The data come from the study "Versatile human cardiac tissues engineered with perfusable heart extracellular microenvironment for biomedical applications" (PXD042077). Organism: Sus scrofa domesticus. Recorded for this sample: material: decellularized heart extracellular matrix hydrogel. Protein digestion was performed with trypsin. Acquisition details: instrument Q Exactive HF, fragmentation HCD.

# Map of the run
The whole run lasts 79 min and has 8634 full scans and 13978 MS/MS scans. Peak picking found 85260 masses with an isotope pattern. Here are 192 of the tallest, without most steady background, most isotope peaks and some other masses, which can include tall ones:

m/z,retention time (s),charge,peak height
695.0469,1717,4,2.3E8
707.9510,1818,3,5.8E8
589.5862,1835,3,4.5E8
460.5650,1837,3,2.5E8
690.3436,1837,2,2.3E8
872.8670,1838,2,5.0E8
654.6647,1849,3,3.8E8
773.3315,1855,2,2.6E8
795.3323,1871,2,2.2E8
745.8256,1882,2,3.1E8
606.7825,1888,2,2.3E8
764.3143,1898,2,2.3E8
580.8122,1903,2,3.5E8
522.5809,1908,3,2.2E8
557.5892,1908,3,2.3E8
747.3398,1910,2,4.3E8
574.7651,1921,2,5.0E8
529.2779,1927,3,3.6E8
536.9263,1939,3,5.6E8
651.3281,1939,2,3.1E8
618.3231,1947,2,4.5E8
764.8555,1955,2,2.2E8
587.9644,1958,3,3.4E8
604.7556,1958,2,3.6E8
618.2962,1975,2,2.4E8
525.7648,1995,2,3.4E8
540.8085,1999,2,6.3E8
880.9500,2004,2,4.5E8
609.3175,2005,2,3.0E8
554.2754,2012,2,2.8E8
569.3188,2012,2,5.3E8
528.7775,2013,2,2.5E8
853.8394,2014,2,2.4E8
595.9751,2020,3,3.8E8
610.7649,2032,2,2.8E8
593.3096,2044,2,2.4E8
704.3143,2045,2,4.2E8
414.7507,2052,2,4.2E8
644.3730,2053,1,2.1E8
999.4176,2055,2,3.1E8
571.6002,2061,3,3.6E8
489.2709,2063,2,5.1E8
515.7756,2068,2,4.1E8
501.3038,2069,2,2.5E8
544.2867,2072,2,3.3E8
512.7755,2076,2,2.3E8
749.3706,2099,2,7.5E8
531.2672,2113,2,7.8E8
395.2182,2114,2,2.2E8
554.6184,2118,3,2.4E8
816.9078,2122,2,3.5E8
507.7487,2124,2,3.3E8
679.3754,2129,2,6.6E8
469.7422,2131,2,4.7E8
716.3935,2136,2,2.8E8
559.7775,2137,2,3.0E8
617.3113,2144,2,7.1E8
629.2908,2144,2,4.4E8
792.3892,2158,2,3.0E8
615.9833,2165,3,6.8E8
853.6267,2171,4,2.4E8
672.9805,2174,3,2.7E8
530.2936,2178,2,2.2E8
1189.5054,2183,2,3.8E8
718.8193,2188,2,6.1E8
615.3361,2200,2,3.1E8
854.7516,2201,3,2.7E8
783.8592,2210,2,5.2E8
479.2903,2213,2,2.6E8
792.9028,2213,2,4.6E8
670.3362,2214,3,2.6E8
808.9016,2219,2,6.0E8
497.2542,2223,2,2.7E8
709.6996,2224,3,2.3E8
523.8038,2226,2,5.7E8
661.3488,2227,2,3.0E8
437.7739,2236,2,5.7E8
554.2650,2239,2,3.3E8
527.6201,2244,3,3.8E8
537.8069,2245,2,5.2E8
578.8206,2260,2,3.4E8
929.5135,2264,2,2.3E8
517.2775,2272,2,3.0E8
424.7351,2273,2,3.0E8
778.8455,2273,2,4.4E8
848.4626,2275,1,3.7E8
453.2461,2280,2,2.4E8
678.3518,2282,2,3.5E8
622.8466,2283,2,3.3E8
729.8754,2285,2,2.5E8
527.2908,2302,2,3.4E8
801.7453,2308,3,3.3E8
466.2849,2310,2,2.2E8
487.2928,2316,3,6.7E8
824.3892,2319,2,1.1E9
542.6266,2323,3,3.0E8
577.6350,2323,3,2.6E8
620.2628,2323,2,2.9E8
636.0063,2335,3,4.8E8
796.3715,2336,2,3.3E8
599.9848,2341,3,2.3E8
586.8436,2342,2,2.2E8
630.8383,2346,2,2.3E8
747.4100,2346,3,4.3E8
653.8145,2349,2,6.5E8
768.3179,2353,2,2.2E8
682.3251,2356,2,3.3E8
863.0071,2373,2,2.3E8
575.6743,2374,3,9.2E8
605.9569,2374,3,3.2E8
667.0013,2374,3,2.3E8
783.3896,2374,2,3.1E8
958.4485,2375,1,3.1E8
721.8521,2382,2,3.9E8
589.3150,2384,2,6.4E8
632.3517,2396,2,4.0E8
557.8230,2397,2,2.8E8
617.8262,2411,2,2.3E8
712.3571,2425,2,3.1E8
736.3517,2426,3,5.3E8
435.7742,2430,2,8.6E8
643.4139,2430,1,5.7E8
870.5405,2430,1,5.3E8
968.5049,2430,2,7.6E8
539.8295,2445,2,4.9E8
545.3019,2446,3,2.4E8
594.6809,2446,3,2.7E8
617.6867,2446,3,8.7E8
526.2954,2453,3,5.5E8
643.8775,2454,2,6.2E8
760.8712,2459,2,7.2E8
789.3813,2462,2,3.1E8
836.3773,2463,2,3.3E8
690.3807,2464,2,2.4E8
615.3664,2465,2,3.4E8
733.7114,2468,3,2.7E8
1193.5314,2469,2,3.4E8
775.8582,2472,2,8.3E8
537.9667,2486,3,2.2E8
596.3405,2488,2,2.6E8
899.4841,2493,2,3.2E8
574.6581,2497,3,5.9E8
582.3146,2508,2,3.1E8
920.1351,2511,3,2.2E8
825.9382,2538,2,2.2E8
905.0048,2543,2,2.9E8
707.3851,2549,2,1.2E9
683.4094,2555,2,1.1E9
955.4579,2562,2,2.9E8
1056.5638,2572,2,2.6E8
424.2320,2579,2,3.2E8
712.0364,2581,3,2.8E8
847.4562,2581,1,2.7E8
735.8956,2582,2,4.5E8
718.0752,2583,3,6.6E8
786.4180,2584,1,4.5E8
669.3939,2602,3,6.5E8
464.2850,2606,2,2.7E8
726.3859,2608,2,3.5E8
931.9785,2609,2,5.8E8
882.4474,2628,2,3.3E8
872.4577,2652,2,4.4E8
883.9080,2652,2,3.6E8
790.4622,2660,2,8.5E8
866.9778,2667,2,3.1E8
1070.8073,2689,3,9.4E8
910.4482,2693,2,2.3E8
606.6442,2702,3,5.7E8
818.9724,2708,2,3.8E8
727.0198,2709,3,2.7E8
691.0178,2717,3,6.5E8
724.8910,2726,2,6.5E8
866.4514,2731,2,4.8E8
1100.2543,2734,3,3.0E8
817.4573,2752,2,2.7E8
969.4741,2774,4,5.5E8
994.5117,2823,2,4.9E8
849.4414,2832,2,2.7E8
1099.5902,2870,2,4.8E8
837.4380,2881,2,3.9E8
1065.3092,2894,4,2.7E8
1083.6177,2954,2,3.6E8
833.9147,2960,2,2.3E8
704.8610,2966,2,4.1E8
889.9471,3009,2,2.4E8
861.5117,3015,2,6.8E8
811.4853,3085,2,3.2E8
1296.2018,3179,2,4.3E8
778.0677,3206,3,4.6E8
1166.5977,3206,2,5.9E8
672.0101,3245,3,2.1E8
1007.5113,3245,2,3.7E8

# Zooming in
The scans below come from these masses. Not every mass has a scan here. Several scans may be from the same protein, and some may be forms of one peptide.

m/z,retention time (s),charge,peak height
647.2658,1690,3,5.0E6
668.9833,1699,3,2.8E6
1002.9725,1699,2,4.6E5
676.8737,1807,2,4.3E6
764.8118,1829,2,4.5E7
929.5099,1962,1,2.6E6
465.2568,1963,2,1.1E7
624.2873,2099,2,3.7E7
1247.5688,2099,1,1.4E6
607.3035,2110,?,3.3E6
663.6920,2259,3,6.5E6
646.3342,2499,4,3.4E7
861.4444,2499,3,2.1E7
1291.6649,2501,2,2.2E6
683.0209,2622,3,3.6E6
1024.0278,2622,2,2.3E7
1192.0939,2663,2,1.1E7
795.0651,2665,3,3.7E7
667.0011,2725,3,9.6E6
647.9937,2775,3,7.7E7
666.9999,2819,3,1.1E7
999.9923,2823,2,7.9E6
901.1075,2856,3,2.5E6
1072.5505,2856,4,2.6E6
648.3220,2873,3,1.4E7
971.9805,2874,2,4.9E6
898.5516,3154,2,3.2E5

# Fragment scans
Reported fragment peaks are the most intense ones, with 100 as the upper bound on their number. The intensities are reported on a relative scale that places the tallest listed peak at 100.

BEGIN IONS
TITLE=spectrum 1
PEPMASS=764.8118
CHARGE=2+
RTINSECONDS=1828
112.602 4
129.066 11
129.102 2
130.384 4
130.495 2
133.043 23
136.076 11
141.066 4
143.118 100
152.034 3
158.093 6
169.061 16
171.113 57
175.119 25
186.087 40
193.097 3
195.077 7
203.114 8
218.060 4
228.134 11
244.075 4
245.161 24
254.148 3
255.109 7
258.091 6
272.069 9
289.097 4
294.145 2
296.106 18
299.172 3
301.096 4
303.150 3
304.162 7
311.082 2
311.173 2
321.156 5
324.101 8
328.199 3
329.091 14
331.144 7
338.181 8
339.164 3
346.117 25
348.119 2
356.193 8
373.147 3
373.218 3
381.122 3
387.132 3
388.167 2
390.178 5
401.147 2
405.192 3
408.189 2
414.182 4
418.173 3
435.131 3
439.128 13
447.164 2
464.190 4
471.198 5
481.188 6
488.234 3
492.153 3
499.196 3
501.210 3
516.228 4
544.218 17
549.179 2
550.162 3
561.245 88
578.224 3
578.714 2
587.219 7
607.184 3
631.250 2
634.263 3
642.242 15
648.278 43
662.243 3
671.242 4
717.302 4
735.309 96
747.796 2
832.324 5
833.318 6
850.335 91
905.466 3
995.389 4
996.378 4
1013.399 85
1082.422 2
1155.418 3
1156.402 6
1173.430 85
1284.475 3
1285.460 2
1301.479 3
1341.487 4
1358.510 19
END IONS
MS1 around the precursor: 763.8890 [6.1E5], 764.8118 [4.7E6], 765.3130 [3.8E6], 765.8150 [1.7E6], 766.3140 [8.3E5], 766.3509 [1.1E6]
Match: GIGQC[+57.0215]YDSSPC[+57.0215]ER (prob. 99%)
Fragment ions: 133.043 immonium C(cam) | 136.076 immonium Y | 143.118 a2 | 158.093 y1-NH3 | 171.113 b2 | 175.119 y1 | 186.087 int GQ | 228.134 b3 | 258.091 int PC[+57.0215] | 289.097 int QC[+57.0215] | 296.106 int C[+57.0215]Y-CO | 299.172 int IGQ | 304.162 y2 | 324.101 int C[+57.0215]Y | 328.199 a4 | 338.181 b4-H2O | 339.164 b4-NH3 | 346.117 int GQC[+57.0215] | 356.193 b4 | 387.132 int PC[+57.0215]E | 439.128 int C[+57.0215]YD | 447.164 y3-NH3 | 464.190 y3 | 499.196 b5-NH3 | 516.228 b5 | 544.218 y4-NH3 | 561.245 y4 | 587.219 y9^2+ | 631.250 y5-NH3 | 642.242 y10-H2O^2+ | 648.278 y5 | 671.242 y11-NH3^2+ | 717.302 y6-H2O | 735.309 y6 | 832.324 y7-H2O | 850.335 y7 | 995.389 y8-H2O | 996.378 y8-NH3 | 1013.399 y8 | 1155.418 y9-H2O | 1156.402 y9-NH3 | 1173.430 y9 | 1301.479 y10 | 1341.487 y11-NH3 | 1358.510 y11

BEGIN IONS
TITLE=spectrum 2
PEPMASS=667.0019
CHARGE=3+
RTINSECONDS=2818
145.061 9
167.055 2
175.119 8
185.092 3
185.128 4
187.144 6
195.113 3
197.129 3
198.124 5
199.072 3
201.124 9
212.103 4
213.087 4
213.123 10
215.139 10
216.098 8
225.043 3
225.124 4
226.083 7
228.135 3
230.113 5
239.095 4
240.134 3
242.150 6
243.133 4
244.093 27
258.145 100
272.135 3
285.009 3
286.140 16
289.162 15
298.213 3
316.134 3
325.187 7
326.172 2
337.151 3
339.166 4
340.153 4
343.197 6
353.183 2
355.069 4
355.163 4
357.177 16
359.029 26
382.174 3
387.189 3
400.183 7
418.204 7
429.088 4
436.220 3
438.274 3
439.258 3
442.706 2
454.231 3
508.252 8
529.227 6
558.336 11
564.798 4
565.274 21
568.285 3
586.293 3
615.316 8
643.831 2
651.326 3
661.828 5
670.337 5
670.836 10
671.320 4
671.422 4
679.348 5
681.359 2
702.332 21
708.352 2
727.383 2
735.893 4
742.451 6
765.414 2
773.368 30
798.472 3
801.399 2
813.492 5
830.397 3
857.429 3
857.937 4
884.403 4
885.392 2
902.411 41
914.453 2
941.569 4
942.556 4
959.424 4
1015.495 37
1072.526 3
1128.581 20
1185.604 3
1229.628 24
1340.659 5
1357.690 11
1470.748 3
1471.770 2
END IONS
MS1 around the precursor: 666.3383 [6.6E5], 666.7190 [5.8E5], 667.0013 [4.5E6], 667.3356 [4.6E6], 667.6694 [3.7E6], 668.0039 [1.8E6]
Match: [+57.0215]-DLNELQTLIEAHFENR (prob. 70%); else something else (prob. 30%)
Fragment ions: 145.061 a1 | 175.119 y1 | 187.144 int TL-CO | 197.129 int TL-H2O | 212.103 int QT-H2O | 215.139 int TL | 216.098 int NE-CO | 225.124 int EL-H2O | 226.083 int NE-H2O | 228.135 int LN | 230.113 int QT | 242.150 int LQ | 243.133 int EL | 244.093 int NE | 258.145 a2 | 272.135 y2-NH3 | 286.140 b2 | 289.162 y2 | 325.187 int LQT-H2O | 339.166 int LNE-H2O | 343.197 int LQT | 357.177 int LNE | 382.174 b3-H2O | 387.189 y6^2+ | 400.183 b3 | 418.204 y3 | 442.706 y7-H2O^2+ | 508.252 y8^2+ | 529.227 b4 | 564.798 y9^2+ | 565.274 y4 | 615.316 y10^2+ | 670.337 y11-H2O^2+ | 670.836 y11-NH3^2+ | 679.348 y11^2+ | 702.332 y5 | 727.383 y12-NH3^2+ | 735.893 y12^2+ | 773.368 y6 | 857.429 y14^2+ | 857.937 y14^2+ iso1 | 884.403 y7-H2O | 885.392 y7-NH3 | 902.411 y7 | 1015.495 y8 | 1128.581 y9 | 1229.628 y10 | 1340.659 y11-NH3 | 1357.690 y11

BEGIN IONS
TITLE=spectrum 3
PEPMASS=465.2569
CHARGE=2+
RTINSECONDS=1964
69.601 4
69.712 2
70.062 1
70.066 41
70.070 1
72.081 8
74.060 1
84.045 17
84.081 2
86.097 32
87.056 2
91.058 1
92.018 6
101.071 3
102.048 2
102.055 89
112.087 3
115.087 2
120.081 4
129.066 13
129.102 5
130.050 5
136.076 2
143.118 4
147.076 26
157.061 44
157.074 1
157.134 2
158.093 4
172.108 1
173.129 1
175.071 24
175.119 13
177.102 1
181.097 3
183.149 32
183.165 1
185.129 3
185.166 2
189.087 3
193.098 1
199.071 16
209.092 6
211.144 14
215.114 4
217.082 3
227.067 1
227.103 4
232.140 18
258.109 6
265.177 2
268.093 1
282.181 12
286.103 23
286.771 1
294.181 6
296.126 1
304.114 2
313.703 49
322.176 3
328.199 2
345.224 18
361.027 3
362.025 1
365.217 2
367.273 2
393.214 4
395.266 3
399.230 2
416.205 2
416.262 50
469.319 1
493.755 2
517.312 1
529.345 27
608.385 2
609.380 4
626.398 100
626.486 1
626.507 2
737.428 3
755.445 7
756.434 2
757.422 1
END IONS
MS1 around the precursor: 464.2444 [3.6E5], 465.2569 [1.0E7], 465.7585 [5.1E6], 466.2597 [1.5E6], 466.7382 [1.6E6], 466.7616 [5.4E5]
Match: SSEPLALGR (prob. 99%)
Fragment ions: 70.066 immonium P | 84.045 immonium E-H2O | 86.097 immonium L/I | 102.055 immonium E | 112.087 immonium R-NH3 | 147.076 a2 | 157.061 b2-H2O | 157.134 int LA-CO | 158.093 y1-NH3 | 175.071 b2 | 175.119 y1 | 183.149 int PL-CO | 185.129 int LA | 189.087 int SE-CO | 199.071 int SE-H2O | 209.092 int EP-H2O | 211.144 int PL | 215.114 y2-NH3 | 217.082 int SE | 227.103 int EP | 232.140 y2 | 265.177 y5^2+ | 282.181 int PLA | 286.103 b3-H2O | 304.114 b3 | 313.703 y6^2+ | 328.199 y3-NH3 | 345.224 y3 | 395.266 int PLAL | 416.262 y4 | 529.345 y5 | 626.398 y6 | 737.428 y7-H2O | 755.445 y7

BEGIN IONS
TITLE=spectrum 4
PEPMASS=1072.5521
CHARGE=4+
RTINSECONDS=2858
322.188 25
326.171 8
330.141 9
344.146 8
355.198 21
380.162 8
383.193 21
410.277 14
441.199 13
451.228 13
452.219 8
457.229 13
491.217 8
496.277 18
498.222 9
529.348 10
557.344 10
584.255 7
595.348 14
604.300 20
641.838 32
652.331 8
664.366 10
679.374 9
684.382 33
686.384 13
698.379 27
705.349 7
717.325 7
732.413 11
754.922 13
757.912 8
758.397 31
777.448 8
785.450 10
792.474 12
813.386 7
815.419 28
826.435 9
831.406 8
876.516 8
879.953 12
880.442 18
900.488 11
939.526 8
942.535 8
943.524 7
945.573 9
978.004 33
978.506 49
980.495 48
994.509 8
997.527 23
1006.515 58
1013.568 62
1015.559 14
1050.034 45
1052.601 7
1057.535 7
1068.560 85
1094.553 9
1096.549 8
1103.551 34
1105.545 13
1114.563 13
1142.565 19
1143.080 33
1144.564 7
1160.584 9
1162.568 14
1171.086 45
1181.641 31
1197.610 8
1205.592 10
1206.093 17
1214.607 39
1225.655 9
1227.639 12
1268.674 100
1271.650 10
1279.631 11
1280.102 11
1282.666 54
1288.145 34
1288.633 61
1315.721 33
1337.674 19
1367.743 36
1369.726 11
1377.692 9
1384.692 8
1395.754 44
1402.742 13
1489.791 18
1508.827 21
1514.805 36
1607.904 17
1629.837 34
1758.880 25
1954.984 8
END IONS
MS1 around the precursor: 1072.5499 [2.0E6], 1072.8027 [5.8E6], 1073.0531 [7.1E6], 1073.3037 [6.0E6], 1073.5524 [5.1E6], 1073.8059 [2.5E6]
Match: unidentified

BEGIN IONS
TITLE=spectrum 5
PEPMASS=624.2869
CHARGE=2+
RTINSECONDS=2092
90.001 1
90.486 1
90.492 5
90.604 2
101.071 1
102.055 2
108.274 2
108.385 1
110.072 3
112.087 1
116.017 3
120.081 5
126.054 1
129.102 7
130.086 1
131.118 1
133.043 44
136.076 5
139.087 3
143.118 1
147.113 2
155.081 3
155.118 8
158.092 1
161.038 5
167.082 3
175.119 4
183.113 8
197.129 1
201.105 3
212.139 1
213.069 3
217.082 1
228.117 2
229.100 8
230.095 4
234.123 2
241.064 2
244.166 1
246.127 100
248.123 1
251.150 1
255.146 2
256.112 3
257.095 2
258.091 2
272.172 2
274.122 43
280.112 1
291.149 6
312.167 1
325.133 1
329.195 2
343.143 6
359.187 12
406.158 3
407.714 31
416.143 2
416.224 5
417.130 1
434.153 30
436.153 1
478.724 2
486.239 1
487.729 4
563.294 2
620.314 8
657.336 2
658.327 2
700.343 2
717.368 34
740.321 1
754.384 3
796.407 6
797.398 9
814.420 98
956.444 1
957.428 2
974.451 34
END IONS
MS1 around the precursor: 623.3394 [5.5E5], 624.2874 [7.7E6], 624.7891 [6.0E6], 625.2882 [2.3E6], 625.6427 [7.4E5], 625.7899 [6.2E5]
Match: C[+57.0215]LC[+57.0215]PPGFSGPR (prob. 99%)
Fragment ions: 112.087 immonium R-NH3 | 120.081 immonium F | 133.043 a1 | 155.081 int PG | 158.092 y1-NH3 | 175.119 y1 | 230.095 int C[+57.0215]P-CO | 246.127 a2 | 255.146 y2-NH3 | 256.112 b2-H2O | 258.091 int C[+57.0215]P | 272.172 y2 | 274.122 b2 | 312.167 y3-NH3 | 329.195 y3 | 359.187 y7^2+ | 406.158 a3 | 407.714 y8^2+ | 416.143 b3-H2O | 416.224 y4 | 434.153 b3 | 478.724 y9-H2O^2+ | 487.729 y9^2+ | 563.294 y5 | 620.314 y6 | 700.343 y7-NH3 | 717.368 y7 | 796.407 y8-H2O | 797.398 y8-NH3 | 814.420 y8 | 956.444 y9-H2O | 957.428 y9-NH3 | 974.451 y9

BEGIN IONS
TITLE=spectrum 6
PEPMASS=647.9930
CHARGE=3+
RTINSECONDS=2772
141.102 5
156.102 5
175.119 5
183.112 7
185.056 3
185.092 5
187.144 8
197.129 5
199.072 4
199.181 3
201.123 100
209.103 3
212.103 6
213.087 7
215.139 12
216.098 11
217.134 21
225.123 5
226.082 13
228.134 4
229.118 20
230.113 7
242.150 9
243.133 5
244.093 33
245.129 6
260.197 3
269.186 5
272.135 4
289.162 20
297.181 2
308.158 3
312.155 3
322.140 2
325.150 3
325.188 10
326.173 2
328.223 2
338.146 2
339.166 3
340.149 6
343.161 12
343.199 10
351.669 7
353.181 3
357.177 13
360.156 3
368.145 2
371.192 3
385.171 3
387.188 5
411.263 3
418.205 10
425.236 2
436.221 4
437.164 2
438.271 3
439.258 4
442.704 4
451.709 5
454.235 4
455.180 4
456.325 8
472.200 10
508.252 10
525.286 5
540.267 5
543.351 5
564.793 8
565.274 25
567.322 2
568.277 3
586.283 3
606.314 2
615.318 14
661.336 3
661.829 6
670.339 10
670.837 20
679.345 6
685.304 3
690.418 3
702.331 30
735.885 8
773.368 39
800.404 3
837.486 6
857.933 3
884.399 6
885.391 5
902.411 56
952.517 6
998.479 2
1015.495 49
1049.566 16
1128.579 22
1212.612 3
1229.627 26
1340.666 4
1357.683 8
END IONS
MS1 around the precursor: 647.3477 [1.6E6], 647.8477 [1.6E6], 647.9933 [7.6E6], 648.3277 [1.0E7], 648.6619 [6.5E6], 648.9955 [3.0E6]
Match: DLNELQTLIEAHFENR (prob. 99%)
Fragment ions: 175.119 y1 | 187.144 int TL-CO | 197.129 int TL-H2O | 201.123 a2 | 209.103 int AH | 212.103 int QT-H2O | 215.139 int TL | 216.098 int NE-CO | 225.123 int EL-H2O | 226.082 int NE-H2O | 228.134 int LN | 229.118 b2 | 230.113 int QT | 242.150 int LQ | 243.133 int EL | 244.093 int NE | 272.135 y2-NH3 | 289.162 y2 | 325.150 b3-H2O | 325.188 int LQT-H2O | 328.223 int TLI | 338.146 int EAH | 339.166 int LNE-H2O | 343.161 b3 | 343.199 int LQT | 351.669 y5^2+ | 353.181 int ELQ-H2O | 357.177 int LNE | 371.192 int ELQ | 387.188 y6^2+ | 418.205 y3 | 442.704 y7-H2O^2+ | 451.709 y7^2+ | 455.180 b4-NH3 | 472.200 b4 | 508.252 y8^2+ | 564.793 y9^2+ | 565.274 y4 | 606.314 y10-H2O^2+ | 615.318 y10^2+ | 670.339 y11-H2O^2+ | 670.837 y11-NH3^2+ | 679.345 y11^2+ | 685.304 y5-NH3 | 702.331 y5 | 735.885 y12^2+ | 773.368 y6 | 800.404 y13^2+ | 884.399 y7-H2O | 885.391 y7-NH3 | 902.411 y7 | 1015.495 y8 | 1128.579 y9 | 1229.627 y10 | 1340.666 y11-NH3 | 1357.683 y11

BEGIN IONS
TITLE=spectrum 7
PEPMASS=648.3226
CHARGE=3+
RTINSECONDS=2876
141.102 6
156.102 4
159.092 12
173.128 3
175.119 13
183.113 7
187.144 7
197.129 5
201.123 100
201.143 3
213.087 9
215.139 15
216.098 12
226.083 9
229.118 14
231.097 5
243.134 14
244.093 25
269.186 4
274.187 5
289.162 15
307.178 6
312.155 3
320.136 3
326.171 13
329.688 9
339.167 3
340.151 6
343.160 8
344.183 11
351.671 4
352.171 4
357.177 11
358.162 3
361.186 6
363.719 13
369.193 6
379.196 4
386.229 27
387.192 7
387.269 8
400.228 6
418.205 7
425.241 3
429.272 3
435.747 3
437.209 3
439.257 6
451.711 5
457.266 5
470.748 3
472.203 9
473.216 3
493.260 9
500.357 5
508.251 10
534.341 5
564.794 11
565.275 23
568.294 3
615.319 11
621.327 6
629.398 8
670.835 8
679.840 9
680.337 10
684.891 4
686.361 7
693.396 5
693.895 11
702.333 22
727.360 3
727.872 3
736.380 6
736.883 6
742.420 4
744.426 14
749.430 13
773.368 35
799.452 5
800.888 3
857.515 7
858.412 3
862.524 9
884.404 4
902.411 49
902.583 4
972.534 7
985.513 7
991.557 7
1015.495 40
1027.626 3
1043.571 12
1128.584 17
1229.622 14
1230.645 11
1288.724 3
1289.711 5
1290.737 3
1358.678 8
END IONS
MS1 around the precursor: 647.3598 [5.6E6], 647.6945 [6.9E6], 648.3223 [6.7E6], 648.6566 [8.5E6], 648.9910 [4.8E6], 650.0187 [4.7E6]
Relative to scan 6, this peptide measures about 0.99 Da heavier. Recurring here: scan 6's y7, y7^2+, y8, y8^2+, y9, y9^2+, y10 and y10^2+. Moved by the same mass, divided by the ion's charge: that scan's y11 to 1358.678, y11^2+ to 679.840, y12^2+ to 736.380.
Match: DLNELQ[+0.9840]TLIEAHFENR (prob. 99%)
Fragment ions: 175.119 y1 | 187.144 int TL-CO | 197.129 int TL-H2O | 201.123 a2 | 213.087 int Q[+0.9840]T-H2O | 215.139 int TL | 216.098 int NE-CO | 226.083 int NE-H2O | 229.118 b2 | 231.097 int Q[+0.9840]T | 243.134 int EL | 244.093 int NE | 289.162 y2 | 326.171 int LQ[+0.9840]T-H2O | 339.167 int LNE-H2O | 343.160 b3 | 344.183 int LQ[+0.9840]T | 351.671 y5^2+ | 357.177 int LNE | 387.192 y6^2+ | 418.205 y3 | 451.711 y7^2+ | 457.266 int LQ[+0.9840]TL | 472.203 b4 | 508.251 y8^2+ | 564.794 y9^2+ | 565.275 y4 | 615.319 y10^2+ | 670.835 y11-H2O^2+ | 679.840 y11^2+ | 680.337 y11^2+ iso1 | 702.333 y5 | 727.872 y12-NH3^2+ | 736.380 y12^2+ | 736.883 y12^2+ iso1 | 773.368 y6 | 884.404 y7-H2O | 902.411 y7 | 1015.495 y8 | 1128.584 y9 | 1229.622 y10 | 1358.678 y11

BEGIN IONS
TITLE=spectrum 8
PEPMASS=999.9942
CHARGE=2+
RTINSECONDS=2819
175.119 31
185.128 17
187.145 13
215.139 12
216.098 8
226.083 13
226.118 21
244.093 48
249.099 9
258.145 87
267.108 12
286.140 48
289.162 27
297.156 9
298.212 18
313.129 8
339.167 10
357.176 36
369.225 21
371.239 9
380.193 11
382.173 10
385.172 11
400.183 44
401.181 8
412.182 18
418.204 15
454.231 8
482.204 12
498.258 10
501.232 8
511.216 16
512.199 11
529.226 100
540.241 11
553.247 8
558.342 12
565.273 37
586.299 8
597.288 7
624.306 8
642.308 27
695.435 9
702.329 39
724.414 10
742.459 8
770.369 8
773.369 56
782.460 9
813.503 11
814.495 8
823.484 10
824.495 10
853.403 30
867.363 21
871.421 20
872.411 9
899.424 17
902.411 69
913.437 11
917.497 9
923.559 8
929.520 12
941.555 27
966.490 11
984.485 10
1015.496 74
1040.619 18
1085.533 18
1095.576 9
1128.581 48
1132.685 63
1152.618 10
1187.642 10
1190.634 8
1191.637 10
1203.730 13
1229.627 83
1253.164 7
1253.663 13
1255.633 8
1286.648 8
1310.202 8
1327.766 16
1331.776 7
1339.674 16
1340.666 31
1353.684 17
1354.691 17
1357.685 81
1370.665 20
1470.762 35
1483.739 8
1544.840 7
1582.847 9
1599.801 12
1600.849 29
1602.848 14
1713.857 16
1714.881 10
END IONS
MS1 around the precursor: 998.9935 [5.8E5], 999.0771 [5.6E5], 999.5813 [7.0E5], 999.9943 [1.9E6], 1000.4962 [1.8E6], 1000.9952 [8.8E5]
Compared with scan 6, this peptide measures about 57.02 Da heavier. Shared peaks include scan 6's y4, y5, y6, y7, y8, y9, y10 and y11. Moved by the same mass: scan 6's b2 to 286.140, b3 to 400.183, b4 to 529.226.
Match: [+57.0215]-DLNELQTLIEAHFENR (prob. 55%); else D[+57.0215]LNELQTLIEAHFENR (prob. 5%); else something else (prob. 40%)
Fragment ions for the leading candidate: 175.119 y1 | 187.145 int TL-CO | 215.139 int TL | 216.098 int NE-CO | 226.083 int NE-H2O | 244.093 int NE | 258.145 a2 | 286.140 b2 | 289.162 y2 | 339.167 int LNE-H2O | 357.176 int LNE | 382.173 b3-H2O | 400.183 b3 | 401.181 y3-NH3 | 418.204 y3 | 501.232 a4 | 511.216 b4-H2O | 512.199 b4-NH3 | 529.226 b4 | 565.273 y4 | 642.308 b5 | 702.329 y5 | 770.369 b6 | 773.369 y6 | 853.403 b7-H2O | 871.421 b7 | 902.411 y7 | 966.490 b8-H2O | 1015.496 y8 | 1128.581 y9 | 1229.627 y10 | 1339.674 y11-H2O | 1340.666 y11-NH3 | 1357.685 y11 | 1470.762 y12 | 1599.801 y13 | 1713.857 y14

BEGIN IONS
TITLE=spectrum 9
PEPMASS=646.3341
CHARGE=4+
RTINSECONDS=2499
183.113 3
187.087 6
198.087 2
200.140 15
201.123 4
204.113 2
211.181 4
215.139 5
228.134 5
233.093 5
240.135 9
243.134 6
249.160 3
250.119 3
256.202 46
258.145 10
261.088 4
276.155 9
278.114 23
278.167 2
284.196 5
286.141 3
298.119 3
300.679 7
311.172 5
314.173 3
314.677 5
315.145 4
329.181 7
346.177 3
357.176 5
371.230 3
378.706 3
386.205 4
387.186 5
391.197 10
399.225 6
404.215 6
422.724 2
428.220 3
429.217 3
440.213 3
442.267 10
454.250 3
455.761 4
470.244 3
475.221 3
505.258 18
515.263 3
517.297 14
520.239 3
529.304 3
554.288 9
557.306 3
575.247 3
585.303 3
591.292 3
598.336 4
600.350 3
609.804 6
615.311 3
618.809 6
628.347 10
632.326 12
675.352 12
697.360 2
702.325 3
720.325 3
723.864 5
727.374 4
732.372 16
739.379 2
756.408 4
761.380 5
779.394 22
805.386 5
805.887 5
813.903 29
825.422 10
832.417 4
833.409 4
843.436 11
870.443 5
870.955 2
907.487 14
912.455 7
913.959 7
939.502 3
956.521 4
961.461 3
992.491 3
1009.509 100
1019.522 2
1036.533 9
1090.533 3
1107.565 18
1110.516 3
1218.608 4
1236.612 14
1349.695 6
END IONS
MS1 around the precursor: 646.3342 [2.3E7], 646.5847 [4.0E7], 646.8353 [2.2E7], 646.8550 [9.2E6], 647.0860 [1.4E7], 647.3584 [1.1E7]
Match: AKELWQSIYNLEAEKFDLQEK (prob. 99%)
Fragment ions: 183.113 b2-NH3 | 200.140 b2 | 201.123 int SI | 215.139 int EL-CO | 228.134 int NL | 243.134 int EL | 250.119 int YN-CO | 258.145 y2-H2O | 276.155 y2 | 278.114 int YN | 311.172 b3-H2O | 314.173 int LEA | 314.677 b5^2+ | 315.145 int WQ | 329.181 b3 | 357.176 int NLE | 371.230 int KEL | 378.706 b6^2+ | 386.205 y3-H2O | 387.186 y3-NH3 | 391.197 int IYN | 404.215 y3 | 429.217 int ELW | 442.267 b4 | 454.250 y7^2+ | 515.263 int LWQS | 517.297 y4 | 520.239 int YNLE | 554.288 y9^2+ | 557.306 int KELW | 600.350 a5 | 609.804 y10-H2O^2+ | 618.809 y10^2+ | 628.347 b5 | 632.326 y5 | 675.352 y11^2+ | 723.864 y12-NH3^2+ | 732.372 y12^2+ | 739.379 b6-NH3 | 756.408 b6 | 761.380 y6-H2O | 779.394 y6 | 805.386 y13-NH3^2+ | 805.887 y13-NH3^2+ iso1 | 813.903 y13^2+ | 825.422 b7-H2O | 843.436 b7 | 870.443 y14^2+ | 907.487 y7 | 913.959 y15^2+ | 939.502 b8-NH3 | 956.521 b8 | 1036.533 y8 | 1090.533 y9-NH3 | 1107.565 y9 | 1218.608 b20^2+ | 1236.612 y10 | 1349.695 y11

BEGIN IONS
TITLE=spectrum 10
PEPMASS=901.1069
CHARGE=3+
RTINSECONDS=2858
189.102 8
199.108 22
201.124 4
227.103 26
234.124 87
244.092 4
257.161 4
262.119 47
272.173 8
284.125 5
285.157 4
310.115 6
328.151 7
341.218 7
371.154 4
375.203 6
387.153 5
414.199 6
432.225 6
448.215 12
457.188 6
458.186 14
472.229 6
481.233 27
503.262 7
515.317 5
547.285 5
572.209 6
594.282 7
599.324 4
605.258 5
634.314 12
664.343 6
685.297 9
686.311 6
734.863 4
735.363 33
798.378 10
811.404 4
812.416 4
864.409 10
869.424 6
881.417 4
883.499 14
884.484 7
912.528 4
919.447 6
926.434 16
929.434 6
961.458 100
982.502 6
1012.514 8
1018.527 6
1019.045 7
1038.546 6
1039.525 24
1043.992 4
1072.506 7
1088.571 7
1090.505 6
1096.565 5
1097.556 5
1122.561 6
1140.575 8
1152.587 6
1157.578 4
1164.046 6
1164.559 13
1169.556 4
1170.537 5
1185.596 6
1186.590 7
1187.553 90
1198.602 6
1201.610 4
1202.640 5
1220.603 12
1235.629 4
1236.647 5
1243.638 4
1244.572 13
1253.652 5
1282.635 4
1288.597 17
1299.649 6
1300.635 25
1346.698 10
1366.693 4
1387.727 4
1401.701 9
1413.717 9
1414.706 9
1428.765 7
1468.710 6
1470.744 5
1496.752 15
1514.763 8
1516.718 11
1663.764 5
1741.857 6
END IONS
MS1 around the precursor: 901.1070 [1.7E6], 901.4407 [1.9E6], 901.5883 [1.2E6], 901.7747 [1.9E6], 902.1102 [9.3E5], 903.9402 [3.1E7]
Match: no reliable match

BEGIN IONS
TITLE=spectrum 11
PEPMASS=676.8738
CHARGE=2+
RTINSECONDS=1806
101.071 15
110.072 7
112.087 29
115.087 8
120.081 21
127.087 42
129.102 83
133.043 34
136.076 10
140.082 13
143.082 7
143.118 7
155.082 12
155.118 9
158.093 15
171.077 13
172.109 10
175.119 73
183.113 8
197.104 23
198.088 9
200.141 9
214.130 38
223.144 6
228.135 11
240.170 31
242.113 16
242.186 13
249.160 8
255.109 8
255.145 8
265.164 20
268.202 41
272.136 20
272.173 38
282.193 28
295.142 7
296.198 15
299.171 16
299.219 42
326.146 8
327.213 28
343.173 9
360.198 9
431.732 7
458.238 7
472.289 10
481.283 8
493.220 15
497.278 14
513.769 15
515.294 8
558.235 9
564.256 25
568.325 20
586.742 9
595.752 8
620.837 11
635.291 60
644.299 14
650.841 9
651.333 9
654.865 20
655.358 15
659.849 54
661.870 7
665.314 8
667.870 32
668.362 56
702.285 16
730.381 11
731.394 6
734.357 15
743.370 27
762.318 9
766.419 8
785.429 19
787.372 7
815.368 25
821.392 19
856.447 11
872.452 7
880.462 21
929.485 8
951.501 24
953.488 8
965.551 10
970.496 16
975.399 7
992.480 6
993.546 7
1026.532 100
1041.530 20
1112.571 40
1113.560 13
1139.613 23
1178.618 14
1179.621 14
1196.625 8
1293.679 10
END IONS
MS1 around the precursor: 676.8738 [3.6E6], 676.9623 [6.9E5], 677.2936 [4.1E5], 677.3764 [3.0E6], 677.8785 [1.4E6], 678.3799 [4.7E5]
Match: [+57.0215]-RIPGSPTNLANR (prob. 80%); else something else (prob. 20%)
Fragment ions: 112.087 immonium R-NH3 | 158.093 y1-NH3 | 175.119 y1 | 214.130 b1 | 242.113 int PGS | 272.136 y2-NH3 | 299.171 int NLA | 299.219 a2 | 327.213 b2 | 343.173 y3-NH3 | 360.198 y3 | 431.732 b8-H2O^2+ | 481.283 b4 | 497.278 b9^2+ | 513.769 y10^2+ | 568.325 b5 | 667.870 parent-H2O^2+ | 668.362 parent-NH3^2+ | 766.419 b7 | 785.429 y7 | 872.452 y8 | 880.462 b8 | 929.485 y9 | 965.551 a9 | 993.546 b9 | 1026.532 y10 | 1139.613 y11 | 1178.618 b11 | 1179.621 b11 iso1

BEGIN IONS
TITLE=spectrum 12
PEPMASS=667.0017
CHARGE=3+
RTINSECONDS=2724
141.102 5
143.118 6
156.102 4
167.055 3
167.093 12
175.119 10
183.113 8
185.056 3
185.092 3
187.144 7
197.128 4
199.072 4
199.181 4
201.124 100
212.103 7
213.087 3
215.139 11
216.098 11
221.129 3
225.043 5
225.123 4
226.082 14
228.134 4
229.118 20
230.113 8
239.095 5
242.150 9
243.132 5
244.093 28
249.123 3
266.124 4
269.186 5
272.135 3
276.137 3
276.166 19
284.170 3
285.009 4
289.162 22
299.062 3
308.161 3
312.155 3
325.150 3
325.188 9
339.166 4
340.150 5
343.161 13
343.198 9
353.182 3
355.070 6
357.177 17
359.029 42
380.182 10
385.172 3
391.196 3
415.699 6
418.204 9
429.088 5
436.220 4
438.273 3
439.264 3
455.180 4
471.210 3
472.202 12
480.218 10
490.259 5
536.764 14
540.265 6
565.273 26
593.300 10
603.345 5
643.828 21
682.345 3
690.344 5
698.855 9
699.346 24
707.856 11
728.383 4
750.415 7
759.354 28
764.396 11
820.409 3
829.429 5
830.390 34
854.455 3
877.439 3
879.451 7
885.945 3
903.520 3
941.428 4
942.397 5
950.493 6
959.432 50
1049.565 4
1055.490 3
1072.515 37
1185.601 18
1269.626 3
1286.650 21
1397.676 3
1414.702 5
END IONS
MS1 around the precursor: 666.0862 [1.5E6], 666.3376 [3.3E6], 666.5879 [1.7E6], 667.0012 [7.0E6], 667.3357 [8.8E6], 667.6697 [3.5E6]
Relative to scan 6, the neutral mass is about 57.03 Da heavier. Recurring here: that scan's b2, b3, b4, y1, y2, y3 and y4. Shifted by that mass, divided by the ion's charge: that scan's y5 to 759.354, y5^2+ to 380.182, y6 to 830.390, y6^2+ to 415.699, y7 to 959.432.
Match: DLNELQTLIEAH[+57.0215]FENR (prob. 90%)
Fragment ions: 175.119 y1 | 187.144 int TL-CO | 197.128 int TL-H2O | 201.124 a2 | 212.103 int QT-H2O | 215.139 int TL | 216.098 int NE-CO | 225.123 int EL-H2O | 226.082 int NE-H2O | 228.134 int LN | 229.118 b2 | 230.113 int QT | 242.150 int LQ | 243.132 int EL | 244.093 int NE | 266.124 int AH[+57.0215] | 272.135 y2-NH3 | 289.162 y2 | 325.150 b3-H2O | 325.188 int LQT-H2O | 339.166 int LNE-H2O | 343.161 b3 | 343.198 int LQT | 357.177 int LNE | 380.182 y5^2+ | 415.699 y6^2+ | 418.204 y3 | 455.180 b4-NH3 | 471.210 y7-H2O^2+ | 472.202 b4 | 480.218 y7^2+ | 536.764 y8^2+ | 565.273 y4 | 593.300 y9^2+ | 643.828 y10^2+ | 698.855 y11-H2O^2+ | 699.346 y11-NH3^2+ | 707.856 y11^2+ | 759.354 y5 | 764.396 y12^2+ | 820.409 y13-NH3^2+ | 830.390 y6 | 885.945 y14^2+ | 941.428 y7-H2O | 959.432 y7 | 1055.490 y8-NH3 | 1072.515 y8 | 1185.601 y9 | 1269.626 y10-NH3 | 1286.650 y10 | 1397.676 y11-NH3 | 1414.702 y11

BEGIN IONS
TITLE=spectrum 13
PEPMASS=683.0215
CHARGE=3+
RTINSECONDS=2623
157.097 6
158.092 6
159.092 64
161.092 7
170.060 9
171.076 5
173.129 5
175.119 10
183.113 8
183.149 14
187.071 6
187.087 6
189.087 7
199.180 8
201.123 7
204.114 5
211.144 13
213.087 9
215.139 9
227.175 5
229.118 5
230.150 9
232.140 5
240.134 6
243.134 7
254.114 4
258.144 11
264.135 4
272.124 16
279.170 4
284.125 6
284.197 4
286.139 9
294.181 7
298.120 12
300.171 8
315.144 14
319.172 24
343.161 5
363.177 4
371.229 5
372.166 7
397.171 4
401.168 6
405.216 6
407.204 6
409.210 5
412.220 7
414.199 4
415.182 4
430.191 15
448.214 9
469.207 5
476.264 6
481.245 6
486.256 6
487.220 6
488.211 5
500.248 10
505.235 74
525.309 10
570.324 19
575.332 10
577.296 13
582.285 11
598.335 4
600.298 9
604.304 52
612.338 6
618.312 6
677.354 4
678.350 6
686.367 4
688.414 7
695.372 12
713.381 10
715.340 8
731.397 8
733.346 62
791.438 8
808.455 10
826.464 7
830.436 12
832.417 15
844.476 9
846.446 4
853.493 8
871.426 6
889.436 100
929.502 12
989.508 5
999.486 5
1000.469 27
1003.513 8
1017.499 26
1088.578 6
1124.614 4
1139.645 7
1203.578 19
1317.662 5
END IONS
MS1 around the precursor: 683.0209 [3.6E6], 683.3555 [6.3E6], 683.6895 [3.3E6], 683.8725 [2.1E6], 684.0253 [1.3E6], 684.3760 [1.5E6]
Match: TSTASGLLLWQGVEVGESGR (prob. 99%)
Fragment ions: 157.097 int GV | 158.092 y1-NH3 | 159.092 immonium W | 161.092 a2 | 171.076 b2-H2O | 175.119 y1 | 187.071 int GE | 189.087 b2 | 199.180 int LL-CO | 201.123 int VE-CO | 227.175 int LL | 229.118 int VE | 232.140 y2 | 240.134 int SGL-H2O | 258.144 int SGL | 272.124 b3-H2O | 284.197 int GLL | 286.139 int GVE | 300.171 int LW | 315.144 int WQ | 319.172 y3 | 343.161 b4-H2O | 371.229 int SGLL | 372.166 int WQG | 414.199 int QGVE | 415.182 int EVGE | 430.191 b5-H2O | 448.214 y4 | 487.220 b6-H2O | 488.211 y5-NH3 | 500.248 y10-H2O^2+ | 600.298 b7-H2O | 604.304 y6 | 618.312 b7 | 677.354 parent-NH3^3+ | 713.381 b8-H2O | 715.340 y7-H2O | 731.397 b8 | 733.346 y7 | 826.464 b9-H2O | 832.417 y8 | 844.476 b9 | 871.426 y9-H2O | 889.436 y9 | 999.486 y10-H2O | 1000.469 y10-NH3 | 1017.499 y10 | 1203.578 y11

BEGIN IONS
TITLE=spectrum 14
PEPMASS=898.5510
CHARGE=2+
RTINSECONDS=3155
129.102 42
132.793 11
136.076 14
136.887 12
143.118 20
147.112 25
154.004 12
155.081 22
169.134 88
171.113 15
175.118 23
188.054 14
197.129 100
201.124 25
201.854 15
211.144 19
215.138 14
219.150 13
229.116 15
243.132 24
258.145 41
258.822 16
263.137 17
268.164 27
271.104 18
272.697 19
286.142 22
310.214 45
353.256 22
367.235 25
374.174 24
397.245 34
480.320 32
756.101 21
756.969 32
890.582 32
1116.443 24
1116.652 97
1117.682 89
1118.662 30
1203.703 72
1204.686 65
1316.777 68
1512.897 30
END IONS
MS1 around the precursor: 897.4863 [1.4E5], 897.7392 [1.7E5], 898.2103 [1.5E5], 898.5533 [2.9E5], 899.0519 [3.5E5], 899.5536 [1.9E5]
Match: LGLPVLSPEFLLTGVLK (prob. 90%)
Fragment ions: 129.102 y1-H2O | 143.118 a2 | 147.112 y1 | 171.113 b2 | 258.145 int TGV | 268.164 int GLP | 310.214 int LPV | 367.235 int GLPV | 397.245 int PVLS | 480.320 b5 | 756.969 y14^2+ | 890.582 y8 | 1116.652 y10 | 1203.703 y11 | 1316.777 y12 | 1512.897 y14

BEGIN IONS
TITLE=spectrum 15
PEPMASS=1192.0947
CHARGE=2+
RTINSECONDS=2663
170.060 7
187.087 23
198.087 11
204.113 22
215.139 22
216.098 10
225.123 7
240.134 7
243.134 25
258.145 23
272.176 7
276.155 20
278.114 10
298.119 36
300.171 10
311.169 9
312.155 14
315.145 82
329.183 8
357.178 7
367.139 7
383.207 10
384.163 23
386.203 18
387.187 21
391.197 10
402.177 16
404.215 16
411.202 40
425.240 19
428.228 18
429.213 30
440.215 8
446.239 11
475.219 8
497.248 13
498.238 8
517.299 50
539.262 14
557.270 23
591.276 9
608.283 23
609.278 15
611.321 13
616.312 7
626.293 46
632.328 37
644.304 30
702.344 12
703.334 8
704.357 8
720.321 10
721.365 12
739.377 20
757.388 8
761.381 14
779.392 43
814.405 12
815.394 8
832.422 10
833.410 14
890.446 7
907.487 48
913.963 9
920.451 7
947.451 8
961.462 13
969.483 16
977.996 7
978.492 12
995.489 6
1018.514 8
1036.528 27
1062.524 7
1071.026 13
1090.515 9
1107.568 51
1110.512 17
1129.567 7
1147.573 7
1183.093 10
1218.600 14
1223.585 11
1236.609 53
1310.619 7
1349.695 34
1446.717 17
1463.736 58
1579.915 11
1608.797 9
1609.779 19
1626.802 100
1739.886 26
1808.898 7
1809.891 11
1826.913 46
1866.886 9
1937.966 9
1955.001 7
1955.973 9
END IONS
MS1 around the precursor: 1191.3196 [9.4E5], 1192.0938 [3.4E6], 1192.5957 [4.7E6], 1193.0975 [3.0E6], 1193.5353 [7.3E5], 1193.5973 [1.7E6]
Against scan 9, this peptide measures about 199.13 Da lighter. The peaks in common include scan 9's y5, y6, y7, y8, y9, y10, y11 and y15^2+. Moved by the same mass: scan 9's b4 to 243.134 (b2 here), b5 to 429.213 (b3 here), b6 to 557.270 (b4 here), b7 to 644.304 (b5 here), b8 to 757.388 (b6 here).
Match: ELWQSIYNLEAEKFDLQEK (prob. 99%)
Fragment ions: 198.087 int QS-H2O | 215.139 a2 | 216.098 int QS | 225.123 b2-H2O | 243.134 b2 | 258.145 y2-H2O | 272.176 int LW-CO | 276.155 y2 | 278.114 int YN | 300.171 int LW | 311.169 int QSI-H2O | 315.145 int WQ | 329.183 int QSI | 357.178 int NLE | 386.203 y3-H2O | 387.187 y3-NH3 | 391.197 int IYN | 402.177 int WQS | 404.215 y3 | 411.202 b3-H2O | 428.228 int LWQ | 429.213 b3 | 517.299 y4 | 539.262 b4-H2O | 557.270 b4 | 616.312 a5 | 626.293 b5-H2O | 632.328 y5 | 644.304 b5 | 739.377 b6-H2O | 757.388 b6 | 761.381 y6-H2O | 779.392 y6 | 907.487 y7 | 913.963 y15^2+ | 920.451 b7 | 969.483 y16-NH3^2+ | 977.996 y16^2+ | 978.492 y16^2+ iso1 | 1018.514 y8-H2O | 1036.528 y8 | 1062.524 y17-NH3^2+ | 1071.026 y17^2+ | 1107.568 y9 | 1129.567 b9-H2O | 1147.573 b9 | 1183.093 parent-H2O^2+ | 1218.600 y10-H2O | 1236.609 y10 | 1349.695 y11 | 1446.717 y12-NH3 | 1463.736 y12 | 1608.797 y13-H2O | 1609.779 y13-NH3 | 1626.802 y13 | 1739.886 y14 | 1808.898 y15-H2O | 1809.891 y15-NH3 | 1826.913 y15 | 1866.886 b15

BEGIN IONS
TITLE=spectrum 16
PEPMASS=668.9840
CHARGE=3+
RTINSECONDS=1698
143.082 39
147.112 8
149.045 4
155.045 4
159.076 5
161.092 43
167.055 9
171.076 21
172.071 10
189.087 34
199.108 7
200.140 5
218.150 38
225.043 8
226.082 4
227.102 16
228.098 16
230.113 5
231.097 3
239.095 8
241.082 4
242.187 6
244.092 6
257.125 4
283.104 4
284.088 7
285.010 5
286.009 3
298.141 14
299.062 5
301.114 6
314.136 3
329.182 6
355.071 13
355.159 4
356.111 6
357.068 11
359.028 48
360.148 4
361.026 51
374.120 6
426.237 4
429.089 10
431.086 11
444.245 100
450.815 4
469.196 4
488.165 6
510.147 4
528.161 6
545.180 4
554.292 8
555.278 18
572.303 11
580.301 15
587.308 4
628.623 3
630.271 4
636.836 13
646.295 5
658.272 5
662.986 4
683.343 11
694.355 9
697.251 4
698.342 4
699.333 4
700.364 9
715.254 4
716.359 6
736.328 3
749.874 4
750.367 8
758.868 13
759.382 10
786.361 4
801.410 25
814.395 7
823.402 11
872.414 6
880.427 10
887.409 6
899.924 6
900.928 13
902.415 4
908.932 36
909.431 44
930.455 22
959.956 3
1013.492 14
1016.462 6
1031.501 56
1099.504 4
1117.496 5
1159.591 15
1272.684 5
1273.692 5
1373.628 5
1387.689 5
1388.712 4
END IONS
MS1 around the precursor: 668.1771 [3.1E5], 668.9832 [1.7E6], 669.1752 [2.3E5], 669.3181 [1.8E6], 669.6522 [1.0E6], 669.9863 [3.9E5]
Match: STGNEEDLKTETQQPEAK (prob. 99%)
Fragment ions: 147.112 y1 | 159.076 int TG | 161.092 a2 | 171.076 b2-H2O | 172.071 int GN | 189.087 b2 | 199.108 int PE-CO | 200.140 y2-H2O | 218.150 y2 | 226.082 int NE-H2O | 227.102 int PE | 228.098 b3-H2O | 230.113 int TQ | 231.097 int TE | 242.187 int LK | 244.092 int NE | 257.125 int QQ | 283.104 int GNE-H2O | 298.141 int PEA | 301.114 int GNE | 329.182 y3-H2O | 355.159 int QPE | 356.111 int EED-H2O | 360.148 b4 | 374.120 int EED | 426.237 y4-H2O | 444.245 y4 | 488.165 int NEED | 554.292 y5-H2O | 555.278 y5-NH3 | 572.303 y5 | 580.301 y10^2+ | 636.836 y11^2+ | 662.986 parent-H2O^3+ | 683.343 y6-NH3 | 694.355 y12^2+ | 700.364 y6 | 715.254 b7-H2O | 749.874 y13-H2O^2+ | 750.367 y13-NH3^2+ | 758.868 y13^2+ | 801.410 y7 | 814.395 y14-H2O^2+ | 823.402 y14^2+ | 880.427 y15^2+ | 899.924 y16-H2O^2+ | 908.932 y16^2+ | 909.431 y16^2+ iso1 | 930.455 y8 | 1013.492 y9-H2O | 1031.501 y9 | 1159.591 y10 | 1272.684 y11 | 1273.692 y11 iso1 | 1387.689 y12

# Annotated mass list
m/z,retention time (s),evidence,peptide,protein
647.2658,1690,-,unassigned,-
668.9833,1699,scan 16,STGNEEDLKTETQQPEAK,BAG3
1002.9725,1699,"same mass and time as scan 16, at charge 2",STGNEEDLKTETQQPEAK,BAG3
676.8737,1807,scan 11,[+57.0215]-RIPGSPTNLANR (uncertain),"Basement membrane-specific heparan sulfate proteoglycan core protein (A0A481BCW8), if the peptide is right"
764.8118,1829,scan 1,GIGQC[+57.0215]YDSSPC[+57.0215]ER,Basement membrane-specific heparan sulfate proteoglycan core protein (A0A481BCW8)
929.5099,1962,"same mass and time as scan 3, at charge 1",SSEPLALGR,Basement membrane-specific heparan sulfate proteoglycan core protein (A0A481BCW8)
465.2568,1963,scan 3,SSEPLALGR,Basement membrane-specific heparan sulfate proteoglycan core protein (A0A481BCW8)
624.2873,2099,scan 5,C[+57.0215]LC[+57.0215]PPGFSGPR,Basement membrane-specific heparan sulfate proteoglycan core protein (A0A481BCW8)
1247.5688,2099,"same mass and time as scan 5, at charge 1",C[+57.0215]LC[+57.0215]PPGFSGPR,Basement membrane-specific heparan sulfate proteoglycan core protein (A0A481BCW8)
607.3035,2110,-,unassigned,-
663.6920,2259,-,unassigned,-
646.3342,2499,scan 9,AKELWQSIYNLEAEKFDLQEK,Tnnt2
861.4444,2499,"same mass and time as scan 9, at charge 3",AKELWQSIYNLEAEKFDLQEK,Tnnt2
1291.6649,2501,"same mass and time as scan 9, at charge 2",AKELWQSIYNLEAEKFDLQEK,Tnnt2
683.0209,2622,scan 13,TSTASGLLLWQGVEVGESGR,Basement membrane-specific heparan sulfate proteoglycan core protein (A0A481BCW8)
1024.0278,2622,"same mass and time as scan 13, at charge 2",TSTASGLLLWQGVEVGESGR,Basement membrane-specific heparan sulfate proteoglycan core protein (A0A481BCW8)
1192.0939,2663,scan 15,ELWQSIYNLEAEKFDLQEK,Tnnt2
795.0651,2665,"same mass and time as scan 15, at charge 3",ELWQSIYNLEAEKFDLQEK,Tnnt2
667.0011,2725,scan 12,DLNELQTLIEAH[+57.0215]FENR,Tnnt2
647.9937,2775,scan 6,DLNELQTLIEAHFENR,Tnnt2
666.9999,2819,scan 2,[+57.0215]-DLNELQTLIEAHFENR (uncertain),"Tnnt2, if the peptide is right"
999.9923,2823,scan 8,[+57.0215]-DLNELQTLIEAHFENR (uncertain),"Tnnt2, if the peptide is right"
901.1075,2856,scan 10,unassigned,-
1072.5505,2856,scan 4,unassigned,-
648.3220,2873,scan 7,DLNELQ[+0.9840]TLIEAHFENR,Tnnt2
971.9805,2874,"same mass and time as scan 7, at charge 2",DLNELQ[+0.9840]TLIEAHFENR,Tnnt2
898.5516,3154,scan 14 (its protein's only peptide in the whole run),LGLPVLSPEFLLTGVLK,MDC1 (rests on one peptide)

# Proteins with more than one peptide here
- Scans 1, 3, 5 and 13: 4 peptides of Basement membrane-specific heparan sulfate proteoglycan core protein (A0A481BCW8). These scans cover residues 4016-4024, 4110-4122, 4176-4186 and 4248-4267 of its 4403 residues. Scan 11 may belong here too.
- Scans 6, 7, 9, 12 and 15: 3 peptides of Troponin T, cardiac muscle (Tnnt2, H8WGD3). These scans cover residues 108-123 and 242-262 of its 297 residues. Scans 2 and 8 may belong here too.